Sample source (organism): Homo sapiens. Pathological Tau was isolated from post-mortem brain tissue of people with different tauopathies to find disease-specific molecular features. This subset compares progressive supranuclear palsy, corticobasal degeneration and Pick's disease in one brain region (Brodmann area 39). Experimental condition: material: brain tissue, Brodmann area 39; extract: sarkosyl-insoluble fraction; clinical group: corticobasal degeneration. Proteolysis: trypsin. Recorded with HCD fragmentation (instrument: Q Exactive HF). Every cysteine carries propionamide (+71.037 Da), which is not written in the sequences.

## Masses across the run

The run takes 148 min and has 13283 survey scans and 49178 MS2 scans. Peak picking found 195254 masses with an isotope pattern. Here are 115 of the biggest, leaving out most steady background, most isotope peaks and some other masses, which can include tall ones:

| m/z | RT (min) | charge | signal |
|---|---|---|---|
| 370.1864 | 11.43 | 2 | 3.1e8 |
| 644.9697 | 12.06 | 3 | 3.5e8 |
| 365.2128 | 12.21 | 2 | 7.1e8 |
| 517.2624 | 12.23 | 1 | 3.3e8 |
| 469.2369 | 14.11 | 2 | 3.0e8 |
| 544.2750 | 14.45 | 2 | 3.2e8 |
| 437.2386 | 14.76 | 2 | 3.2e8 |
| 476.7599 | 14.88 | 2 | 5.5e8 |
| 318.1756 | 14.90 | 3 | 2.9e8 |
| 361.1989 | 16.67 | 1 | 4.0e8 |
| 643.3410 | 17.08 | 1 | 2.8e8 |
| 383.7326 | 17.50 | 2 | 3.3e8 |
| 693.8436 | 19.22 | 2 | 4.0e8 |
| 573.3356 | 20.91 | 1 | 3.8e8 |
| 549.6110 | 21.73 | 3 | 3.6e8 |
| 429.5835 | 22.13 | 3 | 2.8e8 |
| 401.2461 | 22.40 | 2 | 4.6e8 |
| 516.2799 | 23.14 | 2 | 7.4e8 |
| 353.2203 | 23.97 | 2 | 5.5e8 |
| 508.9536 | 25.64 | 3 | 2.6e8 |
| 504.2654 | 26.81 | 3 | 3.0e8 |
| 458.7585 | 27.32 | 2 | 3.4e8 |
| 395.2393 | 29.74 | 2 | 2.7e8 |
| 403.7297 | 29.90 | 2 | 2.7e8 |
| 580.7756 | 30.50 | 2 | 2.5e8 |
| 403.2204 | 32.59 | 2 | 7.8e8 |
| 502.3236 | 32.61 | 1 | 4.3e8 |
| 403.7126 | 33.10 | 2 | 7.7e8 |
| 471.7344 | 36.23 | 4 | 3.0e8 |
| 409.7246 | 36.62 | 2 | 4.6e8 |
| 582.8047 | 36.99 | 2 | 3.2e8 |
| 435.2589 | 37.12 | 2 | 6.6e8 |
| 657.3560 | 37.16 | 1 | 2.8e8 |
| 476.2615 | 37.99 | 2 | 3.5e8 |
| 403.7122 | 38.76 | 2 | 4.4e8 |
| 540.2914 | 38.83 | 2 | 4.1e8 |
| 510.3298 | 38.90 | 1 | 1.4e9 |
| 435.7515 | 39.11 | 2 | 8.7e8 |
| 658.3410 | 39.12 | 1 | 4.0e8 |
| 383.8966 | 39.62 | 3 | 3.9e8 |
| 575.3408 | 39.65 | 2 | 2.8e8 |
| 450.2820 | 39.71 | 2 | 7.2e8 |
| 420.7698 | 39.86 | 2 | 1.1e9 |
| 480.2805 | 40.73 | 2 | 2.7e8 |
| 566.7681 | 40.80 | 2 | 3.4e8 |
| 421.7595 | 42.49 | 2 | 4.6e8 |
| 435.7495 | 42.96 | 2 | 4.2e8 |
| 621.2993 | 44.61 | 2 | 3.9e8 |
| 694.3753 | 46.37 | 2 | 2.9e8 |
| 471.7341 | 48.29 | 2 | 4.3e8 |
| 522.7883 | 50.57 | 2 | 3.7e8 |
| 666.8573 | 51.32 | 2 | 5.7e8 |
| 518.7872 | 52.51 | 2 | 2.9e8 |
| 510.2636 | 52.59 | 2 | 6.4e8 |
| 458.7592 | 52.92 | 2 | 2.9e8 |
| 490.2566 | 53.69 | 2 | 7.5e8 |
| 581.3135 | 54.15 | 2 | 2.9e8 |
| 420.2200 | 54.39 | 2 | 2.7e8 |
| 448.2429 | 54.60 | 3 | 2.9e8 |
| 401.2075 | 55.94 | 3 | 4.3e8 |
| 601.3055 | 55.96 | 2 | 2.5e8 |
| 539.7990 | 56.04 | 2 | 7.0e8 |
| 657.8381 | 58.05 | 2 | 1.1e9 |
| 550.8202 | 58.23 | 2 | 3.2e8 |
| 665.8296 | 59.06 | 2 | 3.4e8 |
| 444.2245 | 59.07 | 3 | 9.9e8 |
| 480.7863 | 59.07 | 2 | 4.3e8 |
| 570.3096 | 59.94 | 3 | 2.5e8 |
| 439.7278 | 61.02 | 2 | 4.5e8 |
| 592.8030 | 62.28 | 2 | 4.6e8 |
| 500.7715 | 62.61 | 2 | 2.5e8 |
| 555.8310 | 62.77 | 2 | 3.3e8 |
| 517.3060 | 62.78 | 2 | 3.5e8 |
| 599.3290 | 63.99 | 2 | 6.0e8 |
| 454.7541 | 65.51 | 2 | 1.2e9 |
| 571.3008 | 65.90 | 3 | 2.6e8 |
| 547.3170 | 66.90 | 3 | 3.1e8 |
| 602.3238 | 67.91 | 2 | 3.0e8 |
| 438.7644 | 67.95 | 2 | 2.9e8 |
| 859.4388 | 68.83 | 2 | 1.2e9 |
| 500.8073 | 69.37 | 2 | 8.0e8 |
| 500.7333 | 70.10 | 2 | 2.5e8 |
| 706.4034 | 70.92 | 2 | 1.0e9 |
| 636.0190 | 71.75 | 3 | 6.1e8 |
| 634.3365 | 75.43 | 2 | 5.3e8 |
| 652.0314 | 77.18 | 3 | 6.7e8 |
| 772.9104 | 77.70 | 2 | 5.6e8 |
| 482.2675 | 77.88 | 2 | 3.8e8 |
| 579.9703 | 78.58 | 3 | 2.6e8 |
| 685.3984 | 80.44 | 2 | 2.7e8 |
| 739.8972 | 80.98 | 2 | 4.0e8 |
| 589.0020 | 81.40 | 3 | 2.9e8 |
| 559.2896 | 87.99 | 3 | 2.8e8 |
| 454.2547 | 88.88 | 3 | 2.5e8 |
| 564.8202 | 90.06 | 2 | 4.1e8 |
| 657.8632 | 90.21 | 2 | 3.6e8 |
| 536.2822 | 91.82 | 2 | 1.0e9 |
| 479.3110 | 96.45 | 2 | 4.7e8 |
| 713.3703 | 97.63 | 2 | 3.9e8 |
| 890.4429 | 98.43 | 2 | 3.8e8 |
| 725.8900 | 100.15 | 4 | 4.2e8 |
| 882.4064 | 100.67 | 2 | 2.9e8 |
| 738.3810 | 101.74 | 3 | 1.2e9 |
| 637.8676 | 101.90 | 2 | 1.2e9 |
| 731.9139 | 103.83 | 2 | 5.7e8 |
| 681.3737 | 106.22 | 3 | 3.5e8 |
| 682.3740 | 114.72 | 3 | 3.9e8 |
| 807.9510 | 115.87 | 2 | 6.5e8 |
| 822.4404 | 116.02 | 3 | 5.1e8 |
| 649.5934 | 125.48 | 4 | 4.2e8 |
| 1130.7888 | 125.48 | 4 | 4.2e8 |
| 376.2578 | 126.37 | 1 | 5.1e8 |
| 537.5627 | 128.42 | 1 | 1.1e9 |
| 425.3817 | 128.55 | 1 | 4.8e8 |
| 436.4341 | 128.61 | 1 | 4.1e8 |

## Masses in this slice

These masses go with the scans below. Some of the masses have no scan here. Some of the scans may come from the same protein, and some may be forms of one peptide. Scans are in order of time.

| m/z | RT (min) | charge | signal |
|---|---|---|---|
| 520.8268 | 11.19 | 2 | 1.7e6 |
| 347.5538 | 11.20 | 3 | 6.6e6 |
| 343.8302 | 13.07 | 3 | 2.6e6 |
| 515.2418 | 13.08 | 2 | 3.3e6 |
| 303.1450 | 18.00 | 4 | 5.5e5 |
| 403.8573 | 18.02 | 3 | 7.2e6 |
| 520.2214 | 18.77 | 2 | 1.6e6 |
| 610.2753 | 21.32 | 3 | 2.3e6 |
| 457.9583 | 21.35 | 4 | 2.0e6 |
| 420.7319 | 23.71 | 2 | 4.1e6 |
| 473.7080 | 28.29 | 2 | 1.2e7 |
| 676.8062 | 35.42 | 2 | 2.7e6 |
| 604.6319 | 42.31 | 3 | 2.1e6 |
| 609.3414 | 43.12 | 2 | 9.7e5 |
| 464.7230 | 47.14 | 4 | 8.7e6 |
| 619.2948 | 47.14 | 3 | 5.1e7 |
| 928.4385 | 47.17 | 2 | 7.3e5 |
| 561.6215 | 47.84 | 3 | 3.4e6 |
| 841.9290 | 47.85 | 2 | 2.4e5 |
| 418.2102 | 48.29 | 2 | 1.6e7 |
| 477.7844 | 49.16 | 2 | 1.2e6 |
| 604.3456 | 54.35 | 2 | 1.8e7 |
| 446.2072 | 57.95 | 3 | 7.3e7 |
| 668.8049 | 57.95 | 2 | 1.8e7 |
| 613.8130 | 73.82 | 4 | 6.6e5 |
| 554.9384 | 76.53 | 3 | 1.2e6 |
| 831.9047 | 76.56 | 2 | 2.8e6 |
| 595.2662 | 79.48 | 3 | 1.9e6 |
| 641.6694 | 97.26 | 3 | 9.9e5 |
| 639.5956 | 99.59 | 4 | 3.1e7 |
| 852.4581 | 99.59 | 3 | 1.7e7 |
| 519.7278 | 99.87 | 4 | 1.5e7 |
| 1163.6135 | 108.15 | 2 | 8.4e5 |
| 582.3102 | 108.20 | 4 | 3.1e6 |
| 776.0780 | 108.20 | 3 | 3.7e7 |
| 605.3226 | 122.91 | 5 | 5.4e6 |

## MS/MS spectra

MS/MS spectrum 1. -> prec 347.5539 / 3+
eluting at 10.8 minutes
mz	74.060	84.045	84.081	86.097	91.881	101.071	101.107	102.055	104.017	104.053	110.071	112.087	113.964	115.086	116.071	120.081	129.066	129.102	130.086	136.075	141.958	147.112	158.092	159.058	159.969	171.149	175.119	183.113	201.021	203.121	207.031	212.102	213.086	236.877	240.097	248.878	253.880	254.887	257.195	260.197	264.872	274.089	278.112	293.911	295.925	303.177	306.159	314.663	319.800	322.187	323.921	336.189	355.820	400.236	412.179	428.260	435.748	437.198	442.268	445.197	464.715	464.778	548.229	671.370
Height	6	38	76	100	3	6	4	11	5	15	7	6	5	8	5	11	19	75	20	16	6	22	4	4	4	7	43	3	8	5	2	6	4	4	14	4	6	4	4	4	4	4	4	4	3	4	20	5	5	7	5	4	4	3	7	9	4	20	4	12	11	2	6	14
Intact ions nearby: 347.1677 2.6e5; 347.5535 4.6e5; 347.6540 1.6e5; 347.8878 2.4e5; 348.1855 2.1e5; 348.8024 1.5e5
Fragment annotation: y1^2 = 74.060; Q-NH3 immonium = 84.045; K-NH3 immonium = 84.081; L/I immonium = 86.097; Q immonium = 101.071; K immonium = 101.107; y1-H2O = 129.102; y1-NH3 = 130.086; y1 = 147.112; y2 = 260.197; y6^2 = 336.189; y7^2 = 400.236; internal-PDQA = 412.179; y4-NH3 = 442.268; y6 = 671.370
Proposed peptide: LKKPDQAIK - very high, 98%
Source protein: Acylamino-acid-releasing enzyme (APEH, P13798)

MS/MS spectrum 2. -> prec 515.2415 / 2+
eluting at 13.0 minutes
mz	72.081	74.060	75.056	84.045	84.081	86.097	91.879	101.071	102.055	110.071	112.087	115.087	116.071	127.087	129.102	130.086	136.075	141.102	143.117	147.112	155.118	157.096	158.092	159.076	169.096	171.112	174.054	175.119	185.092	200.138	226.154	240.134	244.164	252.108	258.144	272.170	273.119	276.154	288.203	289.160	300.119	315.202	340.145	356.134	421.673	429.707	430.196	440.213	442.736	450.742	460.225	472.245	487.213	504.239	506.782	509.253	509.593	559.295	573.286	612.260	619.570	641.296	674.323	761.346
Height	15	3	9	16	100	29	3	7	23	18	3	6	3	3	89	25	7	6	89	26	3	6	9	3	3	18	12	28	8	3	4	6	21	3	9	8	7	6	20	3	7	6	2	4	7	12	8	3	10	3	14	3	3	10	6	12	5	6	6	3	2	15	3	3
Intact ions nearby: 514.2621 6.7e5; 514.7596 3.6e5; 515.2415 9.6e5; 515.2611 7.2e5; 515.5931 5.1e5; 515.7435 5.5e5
Fragment annotation: E-H2O immonium = 84.045; K-NH3 immonium = 84.081; L/I immonium = 86.097; E immonium = 102.055; H immonium = 110.071; y1-H2O = 129.102; y1-NH3 = 130.086; a2 = 143.117; y1 = 147.112; b2 = 171.112; y2-H2O = 258.144; y2 = 276.154; y6-NH3^2 = 421.673; y4-NH3 = 487.213; y4 = 504.239; y5 = 641.296
Proposed peptide: GIW(+31.99)HNNEK - high, 90%
Source protein: Creatine kinase U-type, mitochondrial (CKMT1A, P12532)

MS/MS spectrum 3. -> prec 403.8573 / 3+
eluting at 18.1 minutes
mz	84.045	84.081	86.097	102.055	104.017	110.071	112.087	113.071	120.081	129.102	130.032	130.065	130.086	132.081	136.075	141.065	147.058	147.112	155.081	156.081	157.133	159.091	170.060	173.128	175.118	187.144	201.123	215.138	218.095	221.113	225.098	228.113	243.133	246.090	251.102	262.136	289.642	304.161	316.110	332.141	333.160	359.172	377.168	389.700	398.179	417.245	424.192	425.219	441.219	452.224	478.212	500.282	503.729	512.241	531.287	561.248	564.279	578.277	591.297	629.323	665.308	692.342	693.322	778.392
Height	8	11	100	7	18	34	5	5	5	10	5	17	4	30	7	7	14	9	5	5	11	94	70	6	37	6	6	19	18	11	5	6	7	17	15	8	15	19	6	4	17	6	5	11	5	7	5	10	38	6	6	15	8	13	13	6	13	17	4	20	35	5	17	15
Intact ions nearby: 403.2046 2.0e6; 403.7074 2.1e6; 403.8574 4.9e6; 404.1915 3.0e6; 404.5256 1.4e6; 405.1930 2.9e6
Fragment annotation: E-H2O immonium = 84.045; L/I immonium = 86.097; E immonium = 102.055; H immonium = 110.071; R-NH3 immonium = 112.087; W immonium = 159.091; internal-LS-CO = 173.128; y1 = 175.118; internal-LS = 201.123; internal-CA-CO = 218.095; y3^2 = 221.113; internal-SH = 225.098; internal-CA = 246.090; y4^2 = 289.642; y2 = 304.161; y5^2 = 333.160; internal-CAL = 359.172; y6^2 = 389.700; p-NH3^3 = 398.179; y3-NH3 = 424.192; y7^2 = 425.219; y3 = 441.219; y8-NH3^2 = 503.729; y8^2 = 512.241; y4-NH3 = 561.248; y4 = 578.277; y5 = 665.308; y6 = 778.392
Proposed peptide: WCALSHHER - very high, 99%
Source protein: Serotransferrin (TF, P02787)

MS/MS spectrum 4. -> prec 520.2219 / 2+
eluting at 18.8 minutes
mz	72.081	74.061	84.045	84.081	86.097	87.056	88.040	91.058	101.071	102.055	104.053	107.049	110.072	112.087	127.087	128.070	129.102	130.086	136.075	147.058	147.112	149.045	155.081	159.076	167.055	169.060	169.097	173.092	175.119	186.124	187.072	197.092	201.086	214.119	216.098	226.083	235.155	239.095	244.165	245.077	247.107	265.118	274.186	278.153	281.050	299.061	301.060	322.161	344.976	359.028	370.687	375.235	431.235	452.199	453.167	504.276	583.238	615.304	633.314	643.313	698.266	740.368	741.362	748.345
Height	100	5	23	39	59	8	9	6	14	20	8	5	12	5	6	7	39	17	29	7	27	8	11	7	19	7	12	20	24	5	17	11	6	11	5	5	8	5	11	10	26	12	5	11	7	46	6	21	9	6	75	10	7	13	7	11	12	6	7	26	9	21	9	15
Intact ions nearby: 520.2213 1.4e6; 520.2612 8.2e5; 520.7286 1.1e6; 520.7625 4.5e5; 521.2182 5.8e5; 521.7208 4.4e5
Fragment annotation: V immonium = 72.081; Q-NH3 immonium = 84.045; K-NH3 immonium = 84.081; N immonium = 87.056; D immonium = 88.040; Q immonium = 101.071; M immonium = 104.053; y1-H2O = 129.102; y1-NH3 = 130.086; y1 = 147.112; a2 = 186.124; b2-NH3 = 197.092; b2 = 214.119; y2 = 278.153; y3 = 452.199; y4 = 583.238; y5 = 698.266
Proposed peptide: VNQDMCMK - very high, 99%
Source protein: Lambda-crystallin homolog (CRYL1, Q9Y2S2)

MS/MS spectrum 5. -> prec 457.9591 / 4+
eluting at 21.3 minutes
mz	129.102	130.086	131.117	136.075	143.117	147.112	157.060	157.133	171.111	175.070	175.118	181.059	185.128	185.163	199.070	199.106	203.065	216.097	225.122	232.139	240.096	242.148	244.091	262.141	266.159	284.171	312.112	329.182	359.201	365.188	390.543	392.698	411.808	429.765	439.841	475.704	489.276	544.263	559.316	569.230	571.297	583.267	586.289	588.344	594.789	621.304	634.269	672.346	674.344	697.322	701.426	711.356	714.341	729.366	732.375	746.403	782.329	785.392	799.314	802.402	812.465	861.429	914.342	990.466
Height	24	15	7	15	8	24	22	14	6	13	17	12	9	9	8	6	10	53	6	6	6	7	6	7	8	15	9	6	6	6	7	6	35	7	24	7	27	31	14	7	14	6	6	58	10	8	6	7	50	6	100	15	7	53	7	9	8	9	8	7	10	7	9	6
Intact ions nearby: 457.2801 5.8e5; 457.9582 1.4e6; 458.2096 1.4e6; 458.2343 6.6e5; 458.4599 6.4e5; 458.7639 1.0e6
Fragment annotation: y1-H2O = 129.102; y1-NH3 = 130.086; y1 = 147.112; a2 = 175.070; b2 = 203.065; y2-H2O = 266.159; y2 = 284.171; y6^2 = 365.188; y4 = 571.297; y11-H2O^2 = 621.304; y5 = 672.346; y6-H2O = 711.356; y6 = 729.366
Proposed peptide: SDTEHSTNEVGTLCHK - high, 90%
Source protein: Oxidation resistance protein 1 (OXR1, Q8N573)

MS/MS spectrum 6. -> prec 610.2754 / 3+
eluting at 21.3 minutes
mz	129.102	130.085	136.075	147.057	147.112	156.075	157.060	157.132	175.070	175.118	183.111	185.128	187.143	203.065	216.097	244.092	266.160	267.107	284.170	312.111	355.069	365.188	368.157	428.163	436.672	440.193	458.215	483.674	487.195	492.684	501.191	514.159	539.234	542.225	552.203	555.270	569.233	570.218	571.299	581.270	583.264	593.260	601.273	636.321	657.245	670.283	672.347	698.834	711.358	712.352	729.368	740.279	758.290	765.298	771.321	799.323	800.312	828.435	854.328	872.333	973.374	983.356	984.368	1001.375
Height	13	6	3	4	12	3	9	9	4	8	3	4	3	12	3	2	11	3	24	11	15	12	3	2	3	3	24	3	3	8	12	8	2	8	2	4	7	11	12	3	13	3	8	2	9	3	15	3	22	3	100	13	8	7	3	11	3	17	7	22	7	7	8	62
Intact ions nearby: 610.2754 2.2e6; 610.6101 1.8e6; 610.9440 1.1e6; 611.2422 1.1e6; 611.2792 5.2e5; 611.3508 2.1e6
Same neutral mass as scan 5, in a different charge state and at about the same time. Shared peaks include scan 5's b2, y1, y2, y4, y5, y6 and y6^2.
Fragment annotation: y1-H2O = 129.102; y1-NH3 = 130.085; y1 = 147.112; a2 = 175.070; b2 = 203.065; internal-TN = 216.097; internal-NE = 244.092; y2-H2O = 266.160; internal-EH = 267.107; y2 = 284.170; internal-CH = 312.111; y6^2 = 365.188; internal-TEH = 368.157; b8^2 = 436.672; y3 = 458.215; b9^2 = 501.191; b5-H2O = 552.203; b5 = 570.218; y4 = 571.299; b6 = 657.245; y5 = 672.347; y12^2 = 698.834; y6-H2O = 711.358; y6 = 729.368; b7-H2O = 740.279; b7 = 758.290; y7 = 828.435; b8-H2O = 854.328; b8 = 872.333; b9 = 1001.375
Proposed peptide: SDTEHSTNEVGTLCHK - very high, 99%
Source protein: Oxidation resistance protein 1 (OXR1, Q8N573)

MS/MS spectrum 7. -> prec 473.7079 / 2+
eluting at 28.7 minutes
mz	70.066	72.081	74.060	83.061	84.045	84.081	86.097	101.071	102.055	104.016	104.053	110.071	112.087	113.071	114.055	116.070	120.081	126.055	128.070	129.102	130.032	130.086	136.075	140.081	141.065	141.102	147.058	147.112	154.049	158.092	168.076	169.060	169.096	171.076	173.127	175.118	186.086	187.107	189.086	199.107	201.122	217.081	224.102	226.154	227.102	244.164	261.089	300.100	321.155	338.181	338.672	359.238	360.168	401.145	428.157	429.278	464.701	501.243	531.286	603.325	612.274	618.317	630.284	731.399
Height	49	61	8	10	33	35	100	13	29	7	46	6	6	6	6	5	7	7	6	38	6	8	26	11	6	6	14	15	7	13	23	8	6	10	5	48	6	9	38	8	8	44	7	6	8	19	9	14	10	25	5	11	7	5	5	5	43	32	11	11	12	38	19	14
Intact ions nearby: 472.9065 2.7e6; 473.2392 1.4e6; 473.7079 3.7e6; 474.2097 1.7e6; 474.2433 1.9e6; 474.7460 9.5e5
Fragment annotation: E-H2O immonium = 84.045; a1 = 101.071; E immonium = 102.055; M immonium = 104.053; R-NH3 immonium = 112.087; Y immonium = 136.075; a2 = 158.092; b2-H2O = 168.076; b2-NH3 = 169.060; y1 = 175.118; b2 = 186.086; b3-NH3 = 300.100; y2-NH3 = 321.155; y2 = 338.181; b4-H2O = 428.157; p-H2O^2 = 464.701; y3 = 501.243; y4-H2O = 612.274; y4 = 630.284
Proposed peptide: QGMEYYR - very high, 99%
Source protein: Acylamino-acid-releasing enzyme (APEH, P13798)

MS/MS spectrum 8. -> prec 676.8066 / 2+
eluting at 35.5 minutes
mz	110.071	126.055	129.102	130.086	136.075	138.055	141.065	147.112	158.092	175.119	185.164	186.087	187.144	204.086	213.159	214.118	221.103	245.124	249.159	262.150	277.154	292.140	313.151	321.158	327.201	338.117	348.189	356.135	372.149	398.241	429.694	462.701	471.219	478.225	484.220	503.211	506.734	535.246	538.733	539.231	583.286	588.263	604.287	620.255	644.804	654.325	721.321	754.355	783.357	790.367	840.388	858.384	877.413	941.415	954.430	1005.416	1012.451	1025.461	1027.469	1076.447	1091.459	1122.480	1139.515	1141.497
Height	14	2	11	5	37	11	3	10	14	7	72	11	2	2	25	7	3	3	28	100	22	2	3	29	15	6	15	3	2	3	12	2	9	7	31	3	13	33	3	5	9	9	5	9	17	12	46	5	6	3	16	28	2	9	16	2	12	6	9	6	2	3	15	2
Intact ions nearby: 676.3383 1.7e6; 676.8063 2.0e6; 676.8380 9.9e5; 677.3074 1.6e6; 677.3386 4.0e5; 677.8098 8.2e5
Fragment annotation: H immonium = 110.071; Y immonium = 136.075; y1-NH3 = 158.092; y1 = 175.119; y2-NH3 = 245.124; a2 = 249.159; y2 = 262.150; b2 = 277.154; b3 = 348.189; internal-AM(+15.99)H = 356.135; y7^2 = 429.694; y4 = 478.225; y8^2 = 503.211; y9-CH4SO^2 = 506.734; y5 = 535.246; y9^2 = 538.733; y10-CH4SO^2 = 588.263; y10^2 = 620.255; p-CH4SO^2 = 644.804; y6 = 721.321; y7 = 858.384; y8-CH4SO = 941.415; y8 = 1005.416; y9-CH4SO = 1012.451; y9 = 1076.447; b9 = 1091.459
Proposed peptide: IYAM(+15.99)HWGTDSR - very high, 99%
Source protein: Guanine nucleotide-binding protein G(I)/G(S)/G(T) subunit beta-1 (GNB1, P62873) (or a close relative)

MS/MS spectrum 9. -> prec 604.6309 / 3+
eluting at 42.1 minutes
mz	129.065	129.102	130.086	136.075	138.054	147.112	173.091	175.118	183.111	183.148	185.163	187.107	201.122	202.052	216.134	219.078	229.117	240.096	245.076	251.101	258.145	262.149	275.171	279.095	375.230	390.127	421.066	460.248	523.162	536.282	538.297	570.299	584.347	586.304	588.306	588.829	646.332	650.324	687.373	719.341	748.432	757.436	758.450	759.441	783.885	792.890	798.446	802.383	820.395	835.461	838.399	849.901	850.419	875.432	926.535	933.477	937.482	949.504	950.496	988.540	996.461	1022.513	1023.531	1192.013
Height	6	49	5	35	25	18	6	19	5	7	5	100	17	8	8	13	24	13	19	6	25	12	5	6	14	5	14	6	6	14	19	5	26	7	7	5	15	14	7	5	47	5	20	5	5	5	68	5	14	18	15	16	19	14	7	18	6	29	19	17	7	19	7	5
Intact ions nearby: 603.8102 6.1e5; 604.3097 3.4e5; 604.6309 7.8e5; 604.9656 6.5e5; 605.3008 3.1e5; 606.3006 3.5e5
Fragment annotation: y1-H2O = 129.102; y1-NH3 = 130.086; Y immonium = 136.075; y1 = 147.112; a2 = 201.122; b2 = 229.117; y2-NH3 = 258.145; y2 = 275.171; y4 = 460.248; internal-DEYD = 523.162; y5 = 588.306; y11^2 = 646.332; y12-NH3^2 = 719.341; y7 = 798.446; y14^2 = 849.901; y8 = 926.535
Proposed peptide: IDEYDYSKPIQGQQK - very high, 99%
Source protein: Succinate dehydrogenase [ubiquinone] flavoprotein subunit, mitochondrial (SDHA, P31040)

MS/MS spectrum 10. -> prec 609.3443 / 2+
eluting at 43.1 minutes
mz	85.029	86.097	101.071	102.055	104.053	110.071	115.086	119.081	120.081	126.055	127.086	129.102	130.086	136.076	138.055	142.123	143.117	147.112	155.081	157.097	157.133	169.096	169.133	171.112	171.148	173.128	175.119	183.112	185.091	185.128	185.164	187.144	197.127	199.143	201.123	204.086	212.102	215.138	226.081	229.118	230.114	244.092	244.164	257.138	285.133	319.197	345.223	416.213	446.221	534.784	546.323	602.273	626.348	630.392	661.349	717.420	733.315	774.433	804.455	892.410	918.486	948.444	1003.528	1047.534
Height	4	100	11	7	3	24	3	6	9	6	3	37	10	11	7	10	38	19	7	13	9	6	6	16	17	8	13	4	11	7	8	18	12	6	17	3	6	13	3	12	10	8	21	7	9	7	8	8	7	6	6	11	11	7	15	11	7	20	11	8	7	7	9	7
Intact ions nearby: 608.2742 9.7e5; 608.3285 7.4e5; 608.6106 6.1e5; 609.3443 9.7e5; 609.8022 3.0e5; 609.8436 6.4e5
Fragment annotation: L/I immonium = 86.097; Q immonium = 101.071; y1-H2O = 129.102; y1-NH3 = 130.086; y1 = 147.112; a2 = 187.144; b2-H2O = 197.127; y2-NH3 = 201.123; b2 = 215.138; y3 = 319.197; y5 = 546.323; y6 = 661.349; y7 = 774.433
Proposed peptide: ITTQLDQVTAK - high, 90%
Source protein: Early endosome antigen 1 (EEA1, Q15075)

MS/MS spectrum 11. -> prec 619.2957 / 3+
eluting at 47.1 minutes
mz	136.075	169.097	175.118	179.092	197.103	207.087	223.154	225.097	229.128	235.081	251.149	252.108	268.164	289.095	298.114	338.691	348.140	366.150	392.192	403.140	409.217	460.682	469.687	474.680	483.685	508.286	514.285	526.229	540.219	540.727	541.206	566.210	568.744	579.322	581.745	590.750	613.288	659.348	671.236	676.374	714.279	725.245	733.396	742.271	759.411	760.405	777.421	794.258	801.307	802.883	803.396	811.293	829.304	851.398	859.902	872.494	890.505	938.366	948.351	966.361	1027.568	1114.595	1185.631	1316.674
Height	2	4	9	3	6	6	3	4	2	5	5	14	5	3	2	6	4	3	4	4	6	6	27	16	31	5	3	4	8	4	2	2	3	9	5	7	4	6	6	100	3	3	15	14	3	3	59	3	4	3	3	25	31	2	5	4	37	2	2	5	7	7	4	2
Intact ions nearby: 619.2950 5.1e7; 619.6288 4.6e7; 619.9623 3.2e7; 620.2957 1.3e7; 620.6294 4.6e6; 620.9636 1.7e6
Fragment annotation: Y immonium = 136.075; internal-PA = 169.097; y1 = 175.118; internal-SH-CO = 197.103; internal-SH-H2O = 207.087; internal-HL-CO = 223.154; internal-SH = 225.097; y2-NH3 = 229.128; b2-NH3 = 235.081; internal-HL = 251.149; b2 = 252.108; internal-PAV = 268.164; internal-NC = 289.095; y6^2 = 338.691; b3-H2O = 348.140; b3 = 366.150; y3-NH3 = 392.192; internal-NNC = 403.140; y3 = 409.217; b8-H2O^2 = 474.680; b8^2 = 483.685; y4 = 508.286; y9^2 = 514.285; y5 = 579.322; b10-H2O^2 = 581.745; b10^2 = 590.750; p-H2O^3 = 613.288; y6-NH3 = 659.348; b5 = 671.236; y6 = 676.374; a6 = 714.279; b6-NH3 = 725.245; b6 = 742.271; y7-H2O = 759.411; y7 = 777.421; a7 = 801.307; y14^2 = 802.883; b7-H2O = 811.293; b7 = 829.304; y15-NH3^2 = 851.398; y15^2 = 859.902; y8-H2O = 872.494; y8 = 890.505; a8 = 938.366; b8-H2O = 948.351; b8 = 966.361; y9 = 1027.568; y10 = 1114.595; y11 = 1185.631; y12 = 1316.674
Proposed peptide: HNNCMASHLTPAVYAR - very high, 99%
Source protein: Creatine kinase U-type, mitochondrial (CKMT1A, P12532)

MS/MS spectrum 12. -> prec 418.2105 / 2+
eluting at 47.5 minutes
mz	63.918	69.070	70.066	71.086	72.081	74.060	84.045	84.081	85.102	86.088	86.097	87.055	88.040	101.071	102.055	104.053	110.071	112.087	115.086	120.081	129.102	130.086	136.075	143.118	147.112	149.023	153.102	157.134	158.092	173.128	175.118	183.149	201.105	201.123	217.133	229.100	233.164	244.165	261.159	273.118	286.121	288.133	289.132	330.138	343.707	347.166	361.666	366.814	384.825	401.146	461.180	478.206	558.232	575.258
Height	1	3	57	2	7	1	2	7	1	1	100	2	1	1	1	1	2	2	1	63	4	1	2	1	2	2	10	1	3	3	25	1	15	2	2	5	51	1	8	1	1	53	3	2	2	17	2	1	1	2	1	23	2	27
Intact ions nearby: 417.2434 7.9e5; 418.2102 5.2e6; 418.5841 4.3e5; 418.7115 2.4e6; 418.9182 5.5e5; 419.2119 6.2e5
Fragment annotation: P immonium = 70.066; L/I immonium = 86.097; D immonium = 88.040; M immonium = 104.053; R-NH3 immonium = 112.087; F immonium = 120.081; y1-NH3 = 158.092; y1 = 175.118; internal-PM-CO = 201.105; internal-PM = 229.100; a2 = 233.164; b2 = 261.159; y2-NH3 = 273.118; internal-PMG = 286.121; y5^2 = 288.133; y3-NH3 = 330.138; y3 = 347.166; y6^2 = 361.666; internal-PMGD = 401.146; y4-NH3 = 461.180; y4 = 478.206; y5-NH3 = 558.232; y5 = 575.258
Proposed peptide: IFPMGDR - very high, 99%
Source protein: Proteasome subunit beta type-3 (PSMB3, P49720)

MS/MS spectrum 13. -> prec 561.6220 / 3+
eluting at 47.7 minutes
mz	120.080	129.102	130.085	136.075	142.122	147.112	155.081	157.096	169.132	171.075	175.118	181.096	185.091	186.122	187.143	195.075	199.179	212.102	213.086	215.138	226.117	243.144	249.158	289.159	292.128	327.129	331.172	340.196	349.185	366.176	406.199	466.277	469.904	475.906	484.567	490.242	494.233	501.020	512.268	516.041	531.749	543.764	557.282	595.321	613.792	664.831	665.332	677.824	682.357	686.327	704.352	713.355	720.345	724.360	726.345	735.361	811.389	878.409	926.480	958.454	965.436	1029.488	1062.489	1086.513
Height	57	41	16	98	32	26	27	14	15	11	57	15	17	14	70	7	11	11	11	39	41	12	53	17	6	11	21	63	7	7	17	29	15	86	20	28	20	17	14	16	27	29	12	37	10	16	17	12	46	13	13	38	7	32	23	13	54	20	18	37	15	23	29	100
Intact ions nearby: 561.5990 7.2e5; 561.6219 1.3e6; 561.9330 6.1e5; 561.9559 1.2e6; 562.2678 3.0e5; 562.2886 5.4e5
Fragment annotation: F immonium = 120.080; Y immonium = 136.075; internal-PG = 155.081; y1 = 175.118; a2 = 187.143; b2 = 215.138; internal-PGA = 226.117; y4-H2O^2 = 289.159; y6^2 = 406.199; y3 = 466.277; y9^2 = 543.764; y4 = 595.321; y5 = 724.360; y6 = 811.389; y7 = 958.454; y8 = 1029.488; y9 = 1086.513
Proposed peptide: ITPGARGAFSEEYKR selected as M+1 - high, 90%
Source protein: 2',3'-cyclic-nucleotide 3'-phosphodiesterase (CNP, P09543)

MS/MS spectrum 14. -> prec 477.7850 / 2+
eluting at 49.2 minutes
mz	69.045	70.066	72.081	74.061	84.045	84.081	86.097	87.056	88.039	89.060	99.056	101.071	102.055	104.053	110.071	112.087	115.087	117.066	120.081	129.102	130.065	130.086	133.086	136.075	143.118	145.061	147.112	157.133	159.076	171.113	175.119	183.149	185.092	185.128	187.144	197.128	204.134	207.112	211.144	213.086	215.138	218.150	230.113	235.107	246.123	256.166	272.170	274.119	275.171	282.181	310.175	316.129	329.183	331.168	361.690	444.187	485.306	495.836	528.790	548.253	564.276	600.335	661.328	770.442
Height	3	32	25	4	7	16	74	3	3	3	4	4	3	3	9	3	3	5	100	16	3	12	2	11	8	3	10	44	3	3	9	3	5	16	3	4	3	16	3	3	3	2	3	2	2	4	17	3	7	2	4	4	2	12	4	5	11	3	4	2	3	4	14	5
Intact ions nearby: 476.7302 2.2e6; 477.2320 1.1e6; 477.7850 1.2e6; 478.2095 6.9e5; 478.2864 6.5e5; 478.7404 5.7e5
Fragment annotation: P immonium = 70.066; V immonium = 72.081; K-NH3 immonium = 84.081; L/I immonium = 86.097; D immonium = 88.039; y1-H2O = 129.102; y1-NH3 = 130.086; internal-AV-CO = 143.118; y1 = 147.112; a2 = 157.133; internal-AV = 171.113; internal-PI-CO = 183.149; internal-DP-CO = 185.092; b2 = 185.128; y2 = 204.134; internal-PI = 211.144; internal-DP = 213.086; b3 = 256.166; y3 = 275.171; internal-PIA = 282.181; y5 = 485.306; y6 = 600.335; y8 = 770.442
Proposed peptide: AIAVDPIAGK - very high, 99%
Source protein: Low-density lipoprotein receptor-related protein 1B (LRP1B, Q9NZR2)

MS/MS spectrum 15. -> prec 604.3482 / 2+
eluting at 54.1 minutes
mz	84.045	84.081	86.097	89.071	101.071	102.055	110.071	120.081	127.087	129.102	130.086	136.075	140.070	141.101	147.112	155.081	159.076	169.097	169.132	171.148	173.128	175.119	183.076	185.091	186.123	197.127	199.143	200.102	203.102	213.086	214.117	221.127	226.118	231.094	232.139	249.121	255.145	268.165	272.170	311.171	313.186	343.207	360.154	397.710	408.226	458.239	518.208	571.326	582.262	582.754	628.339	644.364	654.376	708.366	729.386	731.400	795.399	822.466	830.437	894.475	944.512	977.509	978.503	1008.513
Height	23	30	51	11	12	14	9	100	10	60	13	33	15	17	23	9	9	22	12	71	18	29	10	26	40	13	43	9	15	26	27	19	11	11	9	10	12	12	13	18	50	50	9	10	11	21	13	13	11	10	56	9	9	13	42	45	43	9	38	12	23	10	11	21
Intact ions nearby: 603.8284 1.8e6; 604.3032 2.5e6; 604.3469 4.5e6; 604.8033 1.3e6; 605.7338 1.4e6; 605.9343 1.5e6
Fragment annotation: E-H2O immonium = 84.045; K-NH3 immonium = 84.081; L/I immonium = 86.097; E immonium = 102.055; H immonium = 110.071; y1 = 175.119; y2-NH3 = 255.145; y2 = 272.170; y4 = 458.239; y6 = 708.366; y7 = 795.399; y8 = 894.475
Proposed peptide: KKGVSIHEGPR - high, 90%
Source protein: Ankyrin repeat and SAM domain-containing protein 3 (ANKS3, Q6ZW76)

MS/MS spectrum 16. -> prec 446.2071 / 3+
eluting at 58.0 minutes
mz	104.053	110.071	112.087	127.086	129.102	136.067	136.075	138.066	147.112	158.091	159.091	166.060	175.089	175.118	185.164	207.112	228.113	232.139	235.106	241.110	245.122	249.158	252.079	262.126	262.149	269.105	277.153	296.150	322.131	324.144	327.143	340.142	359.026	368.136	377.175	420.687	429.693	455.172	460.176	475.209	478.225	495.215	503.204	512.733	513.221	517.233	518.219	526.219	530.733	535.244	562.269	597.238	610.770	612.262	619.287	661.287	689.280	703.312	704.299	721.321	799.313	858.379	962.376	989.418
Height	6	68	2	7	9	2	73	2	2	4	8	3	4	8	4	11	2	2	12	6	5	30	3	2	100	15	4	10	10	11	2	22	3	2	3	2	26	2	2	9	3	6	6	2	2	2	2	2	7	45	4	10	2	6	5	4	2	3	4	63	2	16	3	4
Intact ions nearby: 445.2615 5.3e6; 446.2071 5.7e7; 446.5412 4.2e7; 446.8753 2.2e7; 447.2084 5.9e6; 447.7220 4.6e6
Relative to scan 8, this peptide measures about 16.00 Da lighter. Shared peaks include that scan's b2, y1, y2, y4, y5, y6, y7 and y7^2. Moved by the same mass, divided by the ion's charge: that scan's y8 to 989.418, y8^2 to 495.215, y9^2 to 530.733, y10^2 to 612.262.
Fragment annotation: M immonium = 104.053; H immonium = 110.071; R-NH3 immonium = 112.087; Y immonium = 136.075; y1-NH3 = 158.091; W immonium = 159.091; y1 = 175.118; internal-YA-CO = 207.112; internal-YA = 235.106; internal-MH-CO = 241.110; y2-NH3 = 245.122; a2 = 249.158; y2 = 262.149; internal-MH = 269.105; b2 = 277.153; internal-HW-CO = 296.150; internal-HW = 324.144; internal-AMH = 340.142; y3 = 377.175; y7-H2O^2 = 420.687; y7^2 = 429.693; internal-WGTD = 460.176; y4 = 478.225; y8^2 = 495.215; internal-YAMH = 503.204; y5-H2O = 517.233; y5-NH3 = 518.219; internal-AMHW = 526.219; y9^2 = 530.733; y5 = 535.244; y10^2 = 612.262; y6-H2O = 703.312; y6-NH3 = 704.299; y6 = 721.321; y7 = 858.379; y8 = 989.418
Proposed peptide: IYAMHWGTDSR - very high, 99%
Source protein: Guanine nucleotide-binding protein G(I)/G(S)/G(T) subunit beta-1 (GNB1, P62873) (or a close relative)

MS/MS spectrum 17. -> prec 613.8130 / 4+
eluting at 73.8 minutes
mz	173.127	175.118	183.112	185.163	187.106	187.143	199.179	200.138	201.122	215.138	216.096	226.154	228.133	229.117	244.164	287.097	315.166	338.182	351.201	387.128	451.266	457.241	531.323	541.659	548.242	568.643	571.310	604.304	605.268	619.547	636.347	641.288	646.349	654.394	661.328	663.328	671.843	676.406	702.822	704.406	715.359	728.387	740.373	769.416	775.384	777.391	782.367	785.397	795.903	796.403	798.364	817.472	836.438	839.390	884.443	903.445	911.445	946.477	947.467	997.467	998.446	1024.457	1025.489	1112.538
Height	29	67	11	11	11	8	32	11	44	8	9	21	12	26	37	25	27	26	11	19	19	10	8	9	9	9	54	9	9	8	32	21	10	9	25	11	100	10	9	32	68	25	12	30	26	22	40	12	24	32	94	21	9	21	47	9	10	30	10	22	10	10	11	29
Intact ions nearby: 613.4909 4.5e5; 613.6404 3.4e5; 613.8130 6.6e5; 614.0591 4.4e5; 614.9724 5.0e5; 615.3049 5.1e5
Fragment annotation: a2 = 173.127; y1 = 175.118; b2-H2O = 183.112; b2 = 201.122; internal-LNS = 315.166; b3 = 338.182; b4 = 451.266; y7-H2O^2 = 457.241; y9^2 = 571.310; y11-NH3^2 = 663.328; y11^2 = 671.843; y12^2 = 728.387; y6 = 775.384; b7 = 782.367; y13^2 = 785.397; b9 = 997.467; b18-NH3^2 = 1025.489
Proposed peptide: SIHLSDETNLNSPIRPYENPR - very high, 99%
Source protein: Low-density lipoprotein receptor-related protein 1B (LRP1B, Q9NZR2)

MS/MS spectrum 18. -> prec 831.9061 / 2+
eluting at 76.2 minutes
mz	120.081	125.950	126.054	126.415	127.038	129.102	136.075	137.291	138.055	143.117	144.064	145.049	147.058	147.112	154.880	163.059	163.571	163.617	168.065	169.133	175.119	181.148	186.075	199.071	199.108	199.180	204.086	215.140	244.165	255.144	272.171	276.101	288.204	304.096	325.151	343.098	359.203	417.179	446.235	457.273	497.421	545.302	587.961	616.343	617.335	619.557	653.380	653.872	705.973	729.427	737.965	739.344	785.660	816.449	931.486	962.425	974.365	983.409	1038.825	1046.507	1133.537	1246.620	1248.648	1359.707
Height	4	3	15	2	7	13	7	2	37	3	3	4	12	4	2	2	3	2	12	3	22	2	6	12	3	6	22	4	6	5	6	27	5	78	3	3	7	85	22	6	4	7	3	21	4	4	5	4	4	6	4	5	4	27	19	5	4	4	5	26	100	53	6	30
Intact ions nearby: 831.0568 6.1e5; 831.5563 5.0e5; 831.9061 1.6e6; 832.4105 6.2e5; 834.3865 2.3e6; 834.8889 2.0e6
Fragment annotation: a1 = 147.058; y1 = 175.119; y2-NH3 = 255.144; y2 = 272.171; a2 = 276.101; b2 = 304.096; y3 = 359.203; b3 = 417.179; y4 = 446.235; y5 = 545.302; y6 = 616.343; y7 = 729.427; y8 = 816.449; y9 = 931.486; y10 = 1046.507; y11 = 1133.537; y12 = 1246.620; y13 = 1359.707
Proposed peptide: CELLSDDSLAVSSPR - very high, 99%
Source protein: Acylamino-acid-releasing enzyme (APEH, P13798)

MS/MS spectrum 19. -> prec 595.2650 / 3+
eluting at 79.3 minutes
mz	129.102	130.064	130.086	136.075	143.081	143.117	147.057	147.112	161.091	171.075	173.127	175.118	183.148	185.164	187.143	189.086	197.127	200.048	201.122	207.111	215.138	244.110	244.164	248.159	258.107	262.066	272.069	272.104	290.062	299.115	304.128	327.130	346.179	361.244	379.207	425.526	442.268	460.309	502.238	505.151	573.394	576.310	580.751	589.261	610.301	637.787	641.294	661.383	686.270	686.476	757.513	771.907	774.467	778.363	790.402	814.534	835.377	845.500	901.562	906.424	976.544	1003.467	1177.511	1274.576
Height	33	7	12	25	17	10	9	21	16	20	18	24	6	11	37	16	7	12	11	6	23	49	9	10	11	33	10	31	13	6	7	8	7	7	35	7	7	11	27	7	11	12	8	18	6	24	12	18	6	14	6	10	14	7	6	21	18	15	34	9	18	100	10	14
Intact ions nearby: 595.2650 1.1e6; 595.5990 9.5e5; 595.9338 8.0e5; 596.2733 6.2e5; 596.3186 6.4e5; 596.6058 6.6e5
Fragment annotation: a2 = 161.091; b2-H2O = 171.075; y1 = 175.118; b2 = 189.086; b3-H2O = 258.107; y3 = 379.207; y9^2 = 502.238; y10-NH3^2 = 580.751; y10^2 = 589.261; y11^2 = 637.787; y5 = 641.294; y6 = 778.363; y7 = 835.377; y8 = 906.424; y9 = 1003.467; y10 = 1177.511; y11 = 1274.576
Proposed peptide: STSSFPCPAGHFN(+0.98)GFR - very high, 98%
Source protein: Galectin-3-binding protein (LGALS3BP, Q08380)

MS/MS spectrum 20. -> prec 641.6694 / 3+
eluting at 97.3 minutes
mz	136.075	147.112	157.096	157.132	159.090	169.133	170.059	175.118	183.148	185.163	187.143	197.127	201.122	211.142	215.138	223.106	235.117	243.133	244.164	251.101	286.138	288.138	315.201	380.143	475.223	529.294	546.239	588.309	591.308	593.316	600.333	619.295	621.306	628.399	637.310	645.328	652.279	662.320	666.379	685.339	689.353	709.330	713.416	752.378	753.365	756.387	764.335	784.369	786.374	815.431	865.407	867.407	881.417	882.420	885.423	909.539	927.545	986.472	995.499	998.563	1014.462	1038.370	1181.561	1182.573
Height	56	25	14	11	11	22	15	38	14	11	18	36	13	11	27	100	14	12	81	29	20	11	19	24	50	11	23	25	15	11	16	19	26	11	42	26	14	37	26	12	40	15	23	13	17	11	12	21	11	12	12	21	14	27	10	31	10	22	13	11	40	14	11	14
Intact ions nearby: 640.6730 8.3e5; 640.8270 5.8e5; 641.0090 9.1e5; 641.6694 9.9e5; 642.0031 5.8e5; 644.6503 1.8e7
Fragment annotation: Y immonium = 136.075; y1 = 147.112; y2 = 244.164; internal-GLD = 286.138; y5 = 529.294; a5 = 593.316; y6 = 600.333; b5 = 621.306; y7 = 713.416; b6 = 784.369; b7-H2O = 867.407; b7 = 885.423; y9 = 909.539; a8 = 986.472; b8 = 1014.462
Proposed peptide: RFGPYYTEPVIAGLDPK - very high, 99%
Source protein: Proteasome subunit beta type-3 (PSMB3, P49720)

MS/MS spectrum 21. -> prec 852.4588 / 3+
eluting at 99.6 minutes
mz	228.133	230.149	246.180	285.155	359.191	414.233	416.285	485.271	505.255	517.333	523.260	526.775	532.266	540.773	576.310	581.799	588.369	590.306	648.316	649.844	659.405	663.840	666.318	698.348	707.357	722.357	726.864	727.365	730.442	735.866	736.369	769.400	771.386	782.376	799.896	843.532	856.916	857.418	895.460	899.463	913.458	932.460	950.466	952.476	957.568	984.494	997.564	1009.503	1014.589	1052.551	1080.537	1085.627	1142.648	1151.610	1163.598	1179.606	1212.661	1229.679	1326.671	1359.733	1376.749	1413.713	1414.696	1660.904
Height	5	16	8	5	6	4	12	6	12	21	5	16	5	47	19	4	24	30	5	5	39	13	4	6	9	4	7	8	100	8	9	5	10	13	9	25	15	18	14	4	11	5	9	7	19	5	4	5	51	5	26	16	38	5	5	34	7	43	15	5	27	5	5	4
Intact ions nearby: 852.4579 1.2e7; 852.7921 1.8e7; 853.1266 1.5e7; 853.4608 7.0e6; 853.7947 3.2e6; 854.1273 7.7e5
Fragment annotation: internal-NI = 228.133; b2 = 230.149; y2 = 246.180; internal-GNI = 285.155; b3 = 359.191; y4 = 416.285; b10^2 = 505.255; y5 = 517.333; b11^2 = 540.773; b12-NH3^2 = 581.799; y6 = 588.369; b12^2 = 590.306; y7 = 659.405; b13^2 = 663.840; b14-H2O^2 = 698.348; b14^2 = 707.357; b15-H2O^2 = 726.864; b15-H2O^2+i = 727.365; y8 = 730.442; b15^2 = 735.866; b15^2+i = 736.369; b16^2 = 771.386; b7 = 782.376; b17^2 = 799.896; y9 = 843.532; b18^2 = 856.916; b18^2+i = 857.418; b8 = 895.460; b19^2 = 913.458; b9 = 952.476; y10 = 957.568; b21^2 = 984.494; y11-NH3 = 997.564; b10 = 1009.503; y11 = 1014.589; b11 = 1080.537; y12 = 1085.627; y13 = 1142.648; a12 = 1151.610; y25^2 = 1163.598; b12 = 1179.606; y14-NH3 = 1212.661; y14 = 1229.679; b13 = 1326.671; y15 = 1376.749; b14 = 1413.713; y19 = 1660.904
Proposed peptide: TKEQASHLGGAVFSGAGNIAAATGLVK - very high, 99%
Source protein: Beta-synuclein (SNCB, Q16143)

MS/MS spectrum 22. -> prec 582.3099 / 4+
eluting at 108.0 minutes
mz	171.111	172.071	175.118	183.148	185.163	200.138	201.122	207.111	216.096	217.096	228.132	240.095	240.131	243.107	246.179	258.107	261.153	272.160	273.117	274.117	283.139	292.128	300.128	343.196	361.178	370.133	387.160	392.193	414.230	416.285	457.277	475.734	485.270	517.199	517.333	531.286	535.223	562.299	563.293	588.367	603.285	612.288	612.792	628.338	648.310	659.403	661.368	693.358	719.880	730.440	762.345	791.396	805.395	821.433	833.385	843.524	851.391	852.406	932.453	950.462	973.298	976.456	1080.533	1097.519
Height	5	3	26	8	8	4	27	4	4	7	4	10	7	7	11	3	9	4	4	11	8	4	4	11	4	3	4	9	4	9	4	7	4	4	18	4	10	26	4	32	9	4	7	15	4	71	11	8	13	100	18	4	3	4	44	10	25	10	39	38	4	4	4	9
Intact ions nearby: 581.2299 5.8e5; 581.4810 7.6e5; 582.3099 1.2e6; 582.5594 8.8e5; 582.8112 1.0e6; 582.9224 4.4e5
Compared with scan 21, the neutral mass is about 229.14 Da lighter. Recurring here: that scan's y2, y4, y5, y6, y7, y8 and y9. Shifted by that mass, divided by the ion's charge: that scan's b11 to 851.391 (b9 here), b12 to 950.462 (b10 here), b12^2 to 475.734 (b10^2 here).
Fragment annotation: internal-LG = 171.111; internal-GN = 172.071; internal-NI-CO = 200.138; internal-SGA = 216.096; internal-NI = 228.132; b2-H2O = 240.095; internal-AGN = 243.107; y2 = 246.179; b2 = 258.107; internal-TGL = 272.160; internal-SGAG = 273.117; internal-FSG-H2O = 274.117; internal-FSG = 292.128; internal-GAGN = 300.128; internal-ATGL = 343.196; y4 = 416.285; b10^2 = 475.734; y5 = 517.333; b5-H2O = 535.223; y6 = 588.367; b13-H2O^2 = 612.288; b6-H2O = 648.310; y7 = 659.403; y8 = 730.440; b8-H2O = 762.345; b9-H2O = 833.385; y9 = 843.524; b9 = 851.391; b10-H2O = 932.453; b10 = 950.462
Proposed peptide: EQASHLGGAVFSGAGNIAAATGLVK - high, 90%
Source protein: Beta-synuclein (SNCB, Q16143)

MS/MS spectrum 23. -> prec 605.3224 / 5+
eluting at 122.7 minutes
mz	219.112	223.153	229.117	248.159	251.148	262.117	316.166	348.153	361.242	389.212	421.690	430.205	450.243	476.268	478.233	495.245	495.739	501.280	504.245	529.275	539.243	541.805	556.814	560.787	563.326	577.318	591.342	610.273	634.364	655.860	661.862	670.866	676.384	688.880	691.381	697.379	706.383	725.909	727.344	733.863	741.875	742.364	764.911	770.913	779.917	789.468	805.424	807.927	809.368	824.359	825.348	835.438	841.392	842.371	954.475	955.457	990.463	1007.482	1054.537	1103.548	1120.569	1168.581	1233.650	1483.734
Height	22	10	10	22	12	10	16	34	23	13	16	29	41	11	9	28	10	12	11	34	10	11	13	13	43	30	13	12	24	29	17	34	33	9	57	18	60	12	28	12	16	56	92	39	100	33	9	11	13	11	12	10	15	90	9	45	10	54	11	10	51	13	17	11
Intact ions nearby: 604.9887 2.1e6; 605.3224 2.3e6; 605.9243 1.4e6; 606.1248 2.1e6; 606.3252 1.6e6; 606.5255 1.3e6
Fragment annotation: b4^2 = 219.112; a2 = 223.153; b2 = 251.148; internal-PAF = 316.166; y4 = 389.212; y9^2 = 421.690; internal-PAFN = 430.205; y10^2 = 478.233; y15^3 = 495.245; internal-PAFNV = 529.275; y8 = 727.344; y15-NH3^2 = 733.863; y15^2 = 742.364; y9-H2O = 824.359; y9-NH3 = 825.348; y9 = 842.371; y10 = 955.457; y11 = 1054.537; y12 = 1168.581; y15 = 1483.734
Proposed peptide: HIADLAGNPDLILPVPAFNVIN(+0.98)GGSHAGNK - high, 85%
Source protein: Beta-enolase (ENO3, P13929)

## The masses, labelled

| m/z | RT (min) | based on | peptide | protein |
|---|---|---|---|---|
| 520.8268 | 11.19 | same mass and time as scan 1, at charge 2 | LKKPDQAIK | APEH |
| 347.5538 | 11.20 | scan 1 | LKKPDQAIK | APEH |
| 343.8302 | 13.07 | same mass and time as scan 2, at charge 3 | GIW(+31.99)HNNEK | CKMT1A |
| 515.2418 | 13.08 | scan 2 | GIW(+31.99)HNNEK | CKMT1A |
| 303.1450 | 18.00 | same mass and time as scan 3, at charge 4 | WCALSHHER | TF |
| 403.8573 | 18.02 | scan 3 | WCALSHHER | TF |
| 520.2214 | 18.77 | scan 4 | VNQDMCMK | CRYL1 |
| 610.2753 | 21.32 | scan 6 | SDTEHSTNEVGTLCHK | OXR1 |
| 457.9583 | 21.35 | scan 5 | SDTEHSTNEVGTLCHK | OXR1 |
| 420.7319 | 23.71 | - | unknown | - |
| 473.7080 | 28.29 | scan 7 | QGMEYYR | APEH |
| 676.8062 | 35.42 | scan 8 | IYAM(+15.99)HWGTDSR | GNB1 (or a close relative) |
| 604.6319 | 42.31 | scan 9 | IDEYDYSKPIQGQQK | SDHA |
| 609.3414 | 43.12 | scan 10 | ITTQLDQVTAK | EEA1 |
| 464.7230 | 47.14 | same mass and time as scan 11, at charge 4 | HNNCMASHLTPAVYAR | CKMT1A |
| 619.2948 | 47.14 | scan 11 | HNNCMASHLTPAVYAR | CKMT1A |
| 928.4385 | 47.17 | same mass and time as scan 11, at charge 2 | HNNCMASHLTPAVYAR | CKMT1A |
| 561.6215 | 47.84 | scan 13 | ITPGARGAFSEEYKR selected as M+1 | CNP |
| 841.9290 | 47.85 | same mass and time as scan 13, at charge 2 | ITPGARGAFSEEYKR selected as M+1 | CNP |
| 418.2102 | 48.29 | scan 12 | IFPMGDR | PSMB3 |
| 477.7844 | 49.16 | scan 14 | AIAVDPIAGK | LRP1B |
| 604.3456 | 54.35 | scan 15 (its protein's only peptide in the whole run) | KKGVSIHEGPR | ANKS3 (rests on one peptide) |
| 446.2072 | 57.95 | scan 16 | IYAMHWGTDSR | GNB1 (or a close relative) |
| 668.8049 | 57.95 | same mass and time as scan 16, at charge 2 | IYAMHWGTDSR | GNB1 (or a close relative) |
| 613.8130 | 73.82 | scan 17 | SIHLSDETNLNSPIRPYENPR | LRP1B |
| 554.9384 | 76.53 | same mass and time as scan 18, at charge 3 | CELLSDDSLAVSSPR | APEH |
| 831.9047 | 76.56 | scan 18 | CELLSDDSLAVSSPR | APEH |
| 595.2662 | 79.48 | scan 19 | STSSFPCPAGHFN(+0.98)GFR | LGALS3BP |
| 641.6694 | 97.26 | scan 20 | RFGPYYTEPVIAGLDPK | PSMB3 |
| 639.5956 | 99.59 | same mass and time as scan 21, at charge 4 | TKEQASHLGGAVFSGAGNIAAATGLVK | SNCB |
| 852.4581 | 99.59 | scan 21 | TKEQASHLGGAVFSGAGNIAAATGLVK | SNCB |
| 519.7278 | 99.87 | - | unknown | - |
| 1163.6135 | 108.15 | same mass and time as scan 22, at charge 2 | EQASHLGGAVFSGAGNIAAATGLVK | SNCB |
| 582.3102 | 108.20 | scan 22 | EQASHLGGAVFSGAGNIAAATGLVK | SNCB |
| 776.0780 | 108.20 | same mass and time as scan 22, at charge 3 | EQASHLGGAVFSGAGNIAAATGLVK | SNCB |
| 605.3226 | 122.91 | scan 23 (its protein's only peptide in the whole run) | HIADLAGNPDLILPVPAFNVIN(+0.98)GGSHAGNK | ENO3 (rests on one peptide) |

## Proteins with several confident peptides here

- Scans 1, 7 and 18: 3 peptides of Acylamino-acid-releasing enzyme (APEH, P13798). These scans cover residues 194-202, 292-306 and 682-688 of its 732 residues.
- Scans 2 and 11: 2 peptides of Creatine kinase U-type, mitochondrial (CKMT1A, P12532). These scans cover residues 59-74 and 249-256 of its 417 residues.
- Scans 12 and 20: 2 peptides of Proteasome subunit beta type-3 (PSMB3, P49720). These scans cover residues 42-48 and 99-115 of its 205 residues.
- Scans 14 and 17: 2 peptides of Low-density lipoprotein receptor-related protein 1B (LRP1B, Q9NZR2). These scans cover residues 330-339 and 2199-2219 of its 4599 residues.
- Scans 21 and 22: 2 peptides of Beta-synuclein (SNCB, Q16143). These scans cover residues 59-85 of its 134 residues.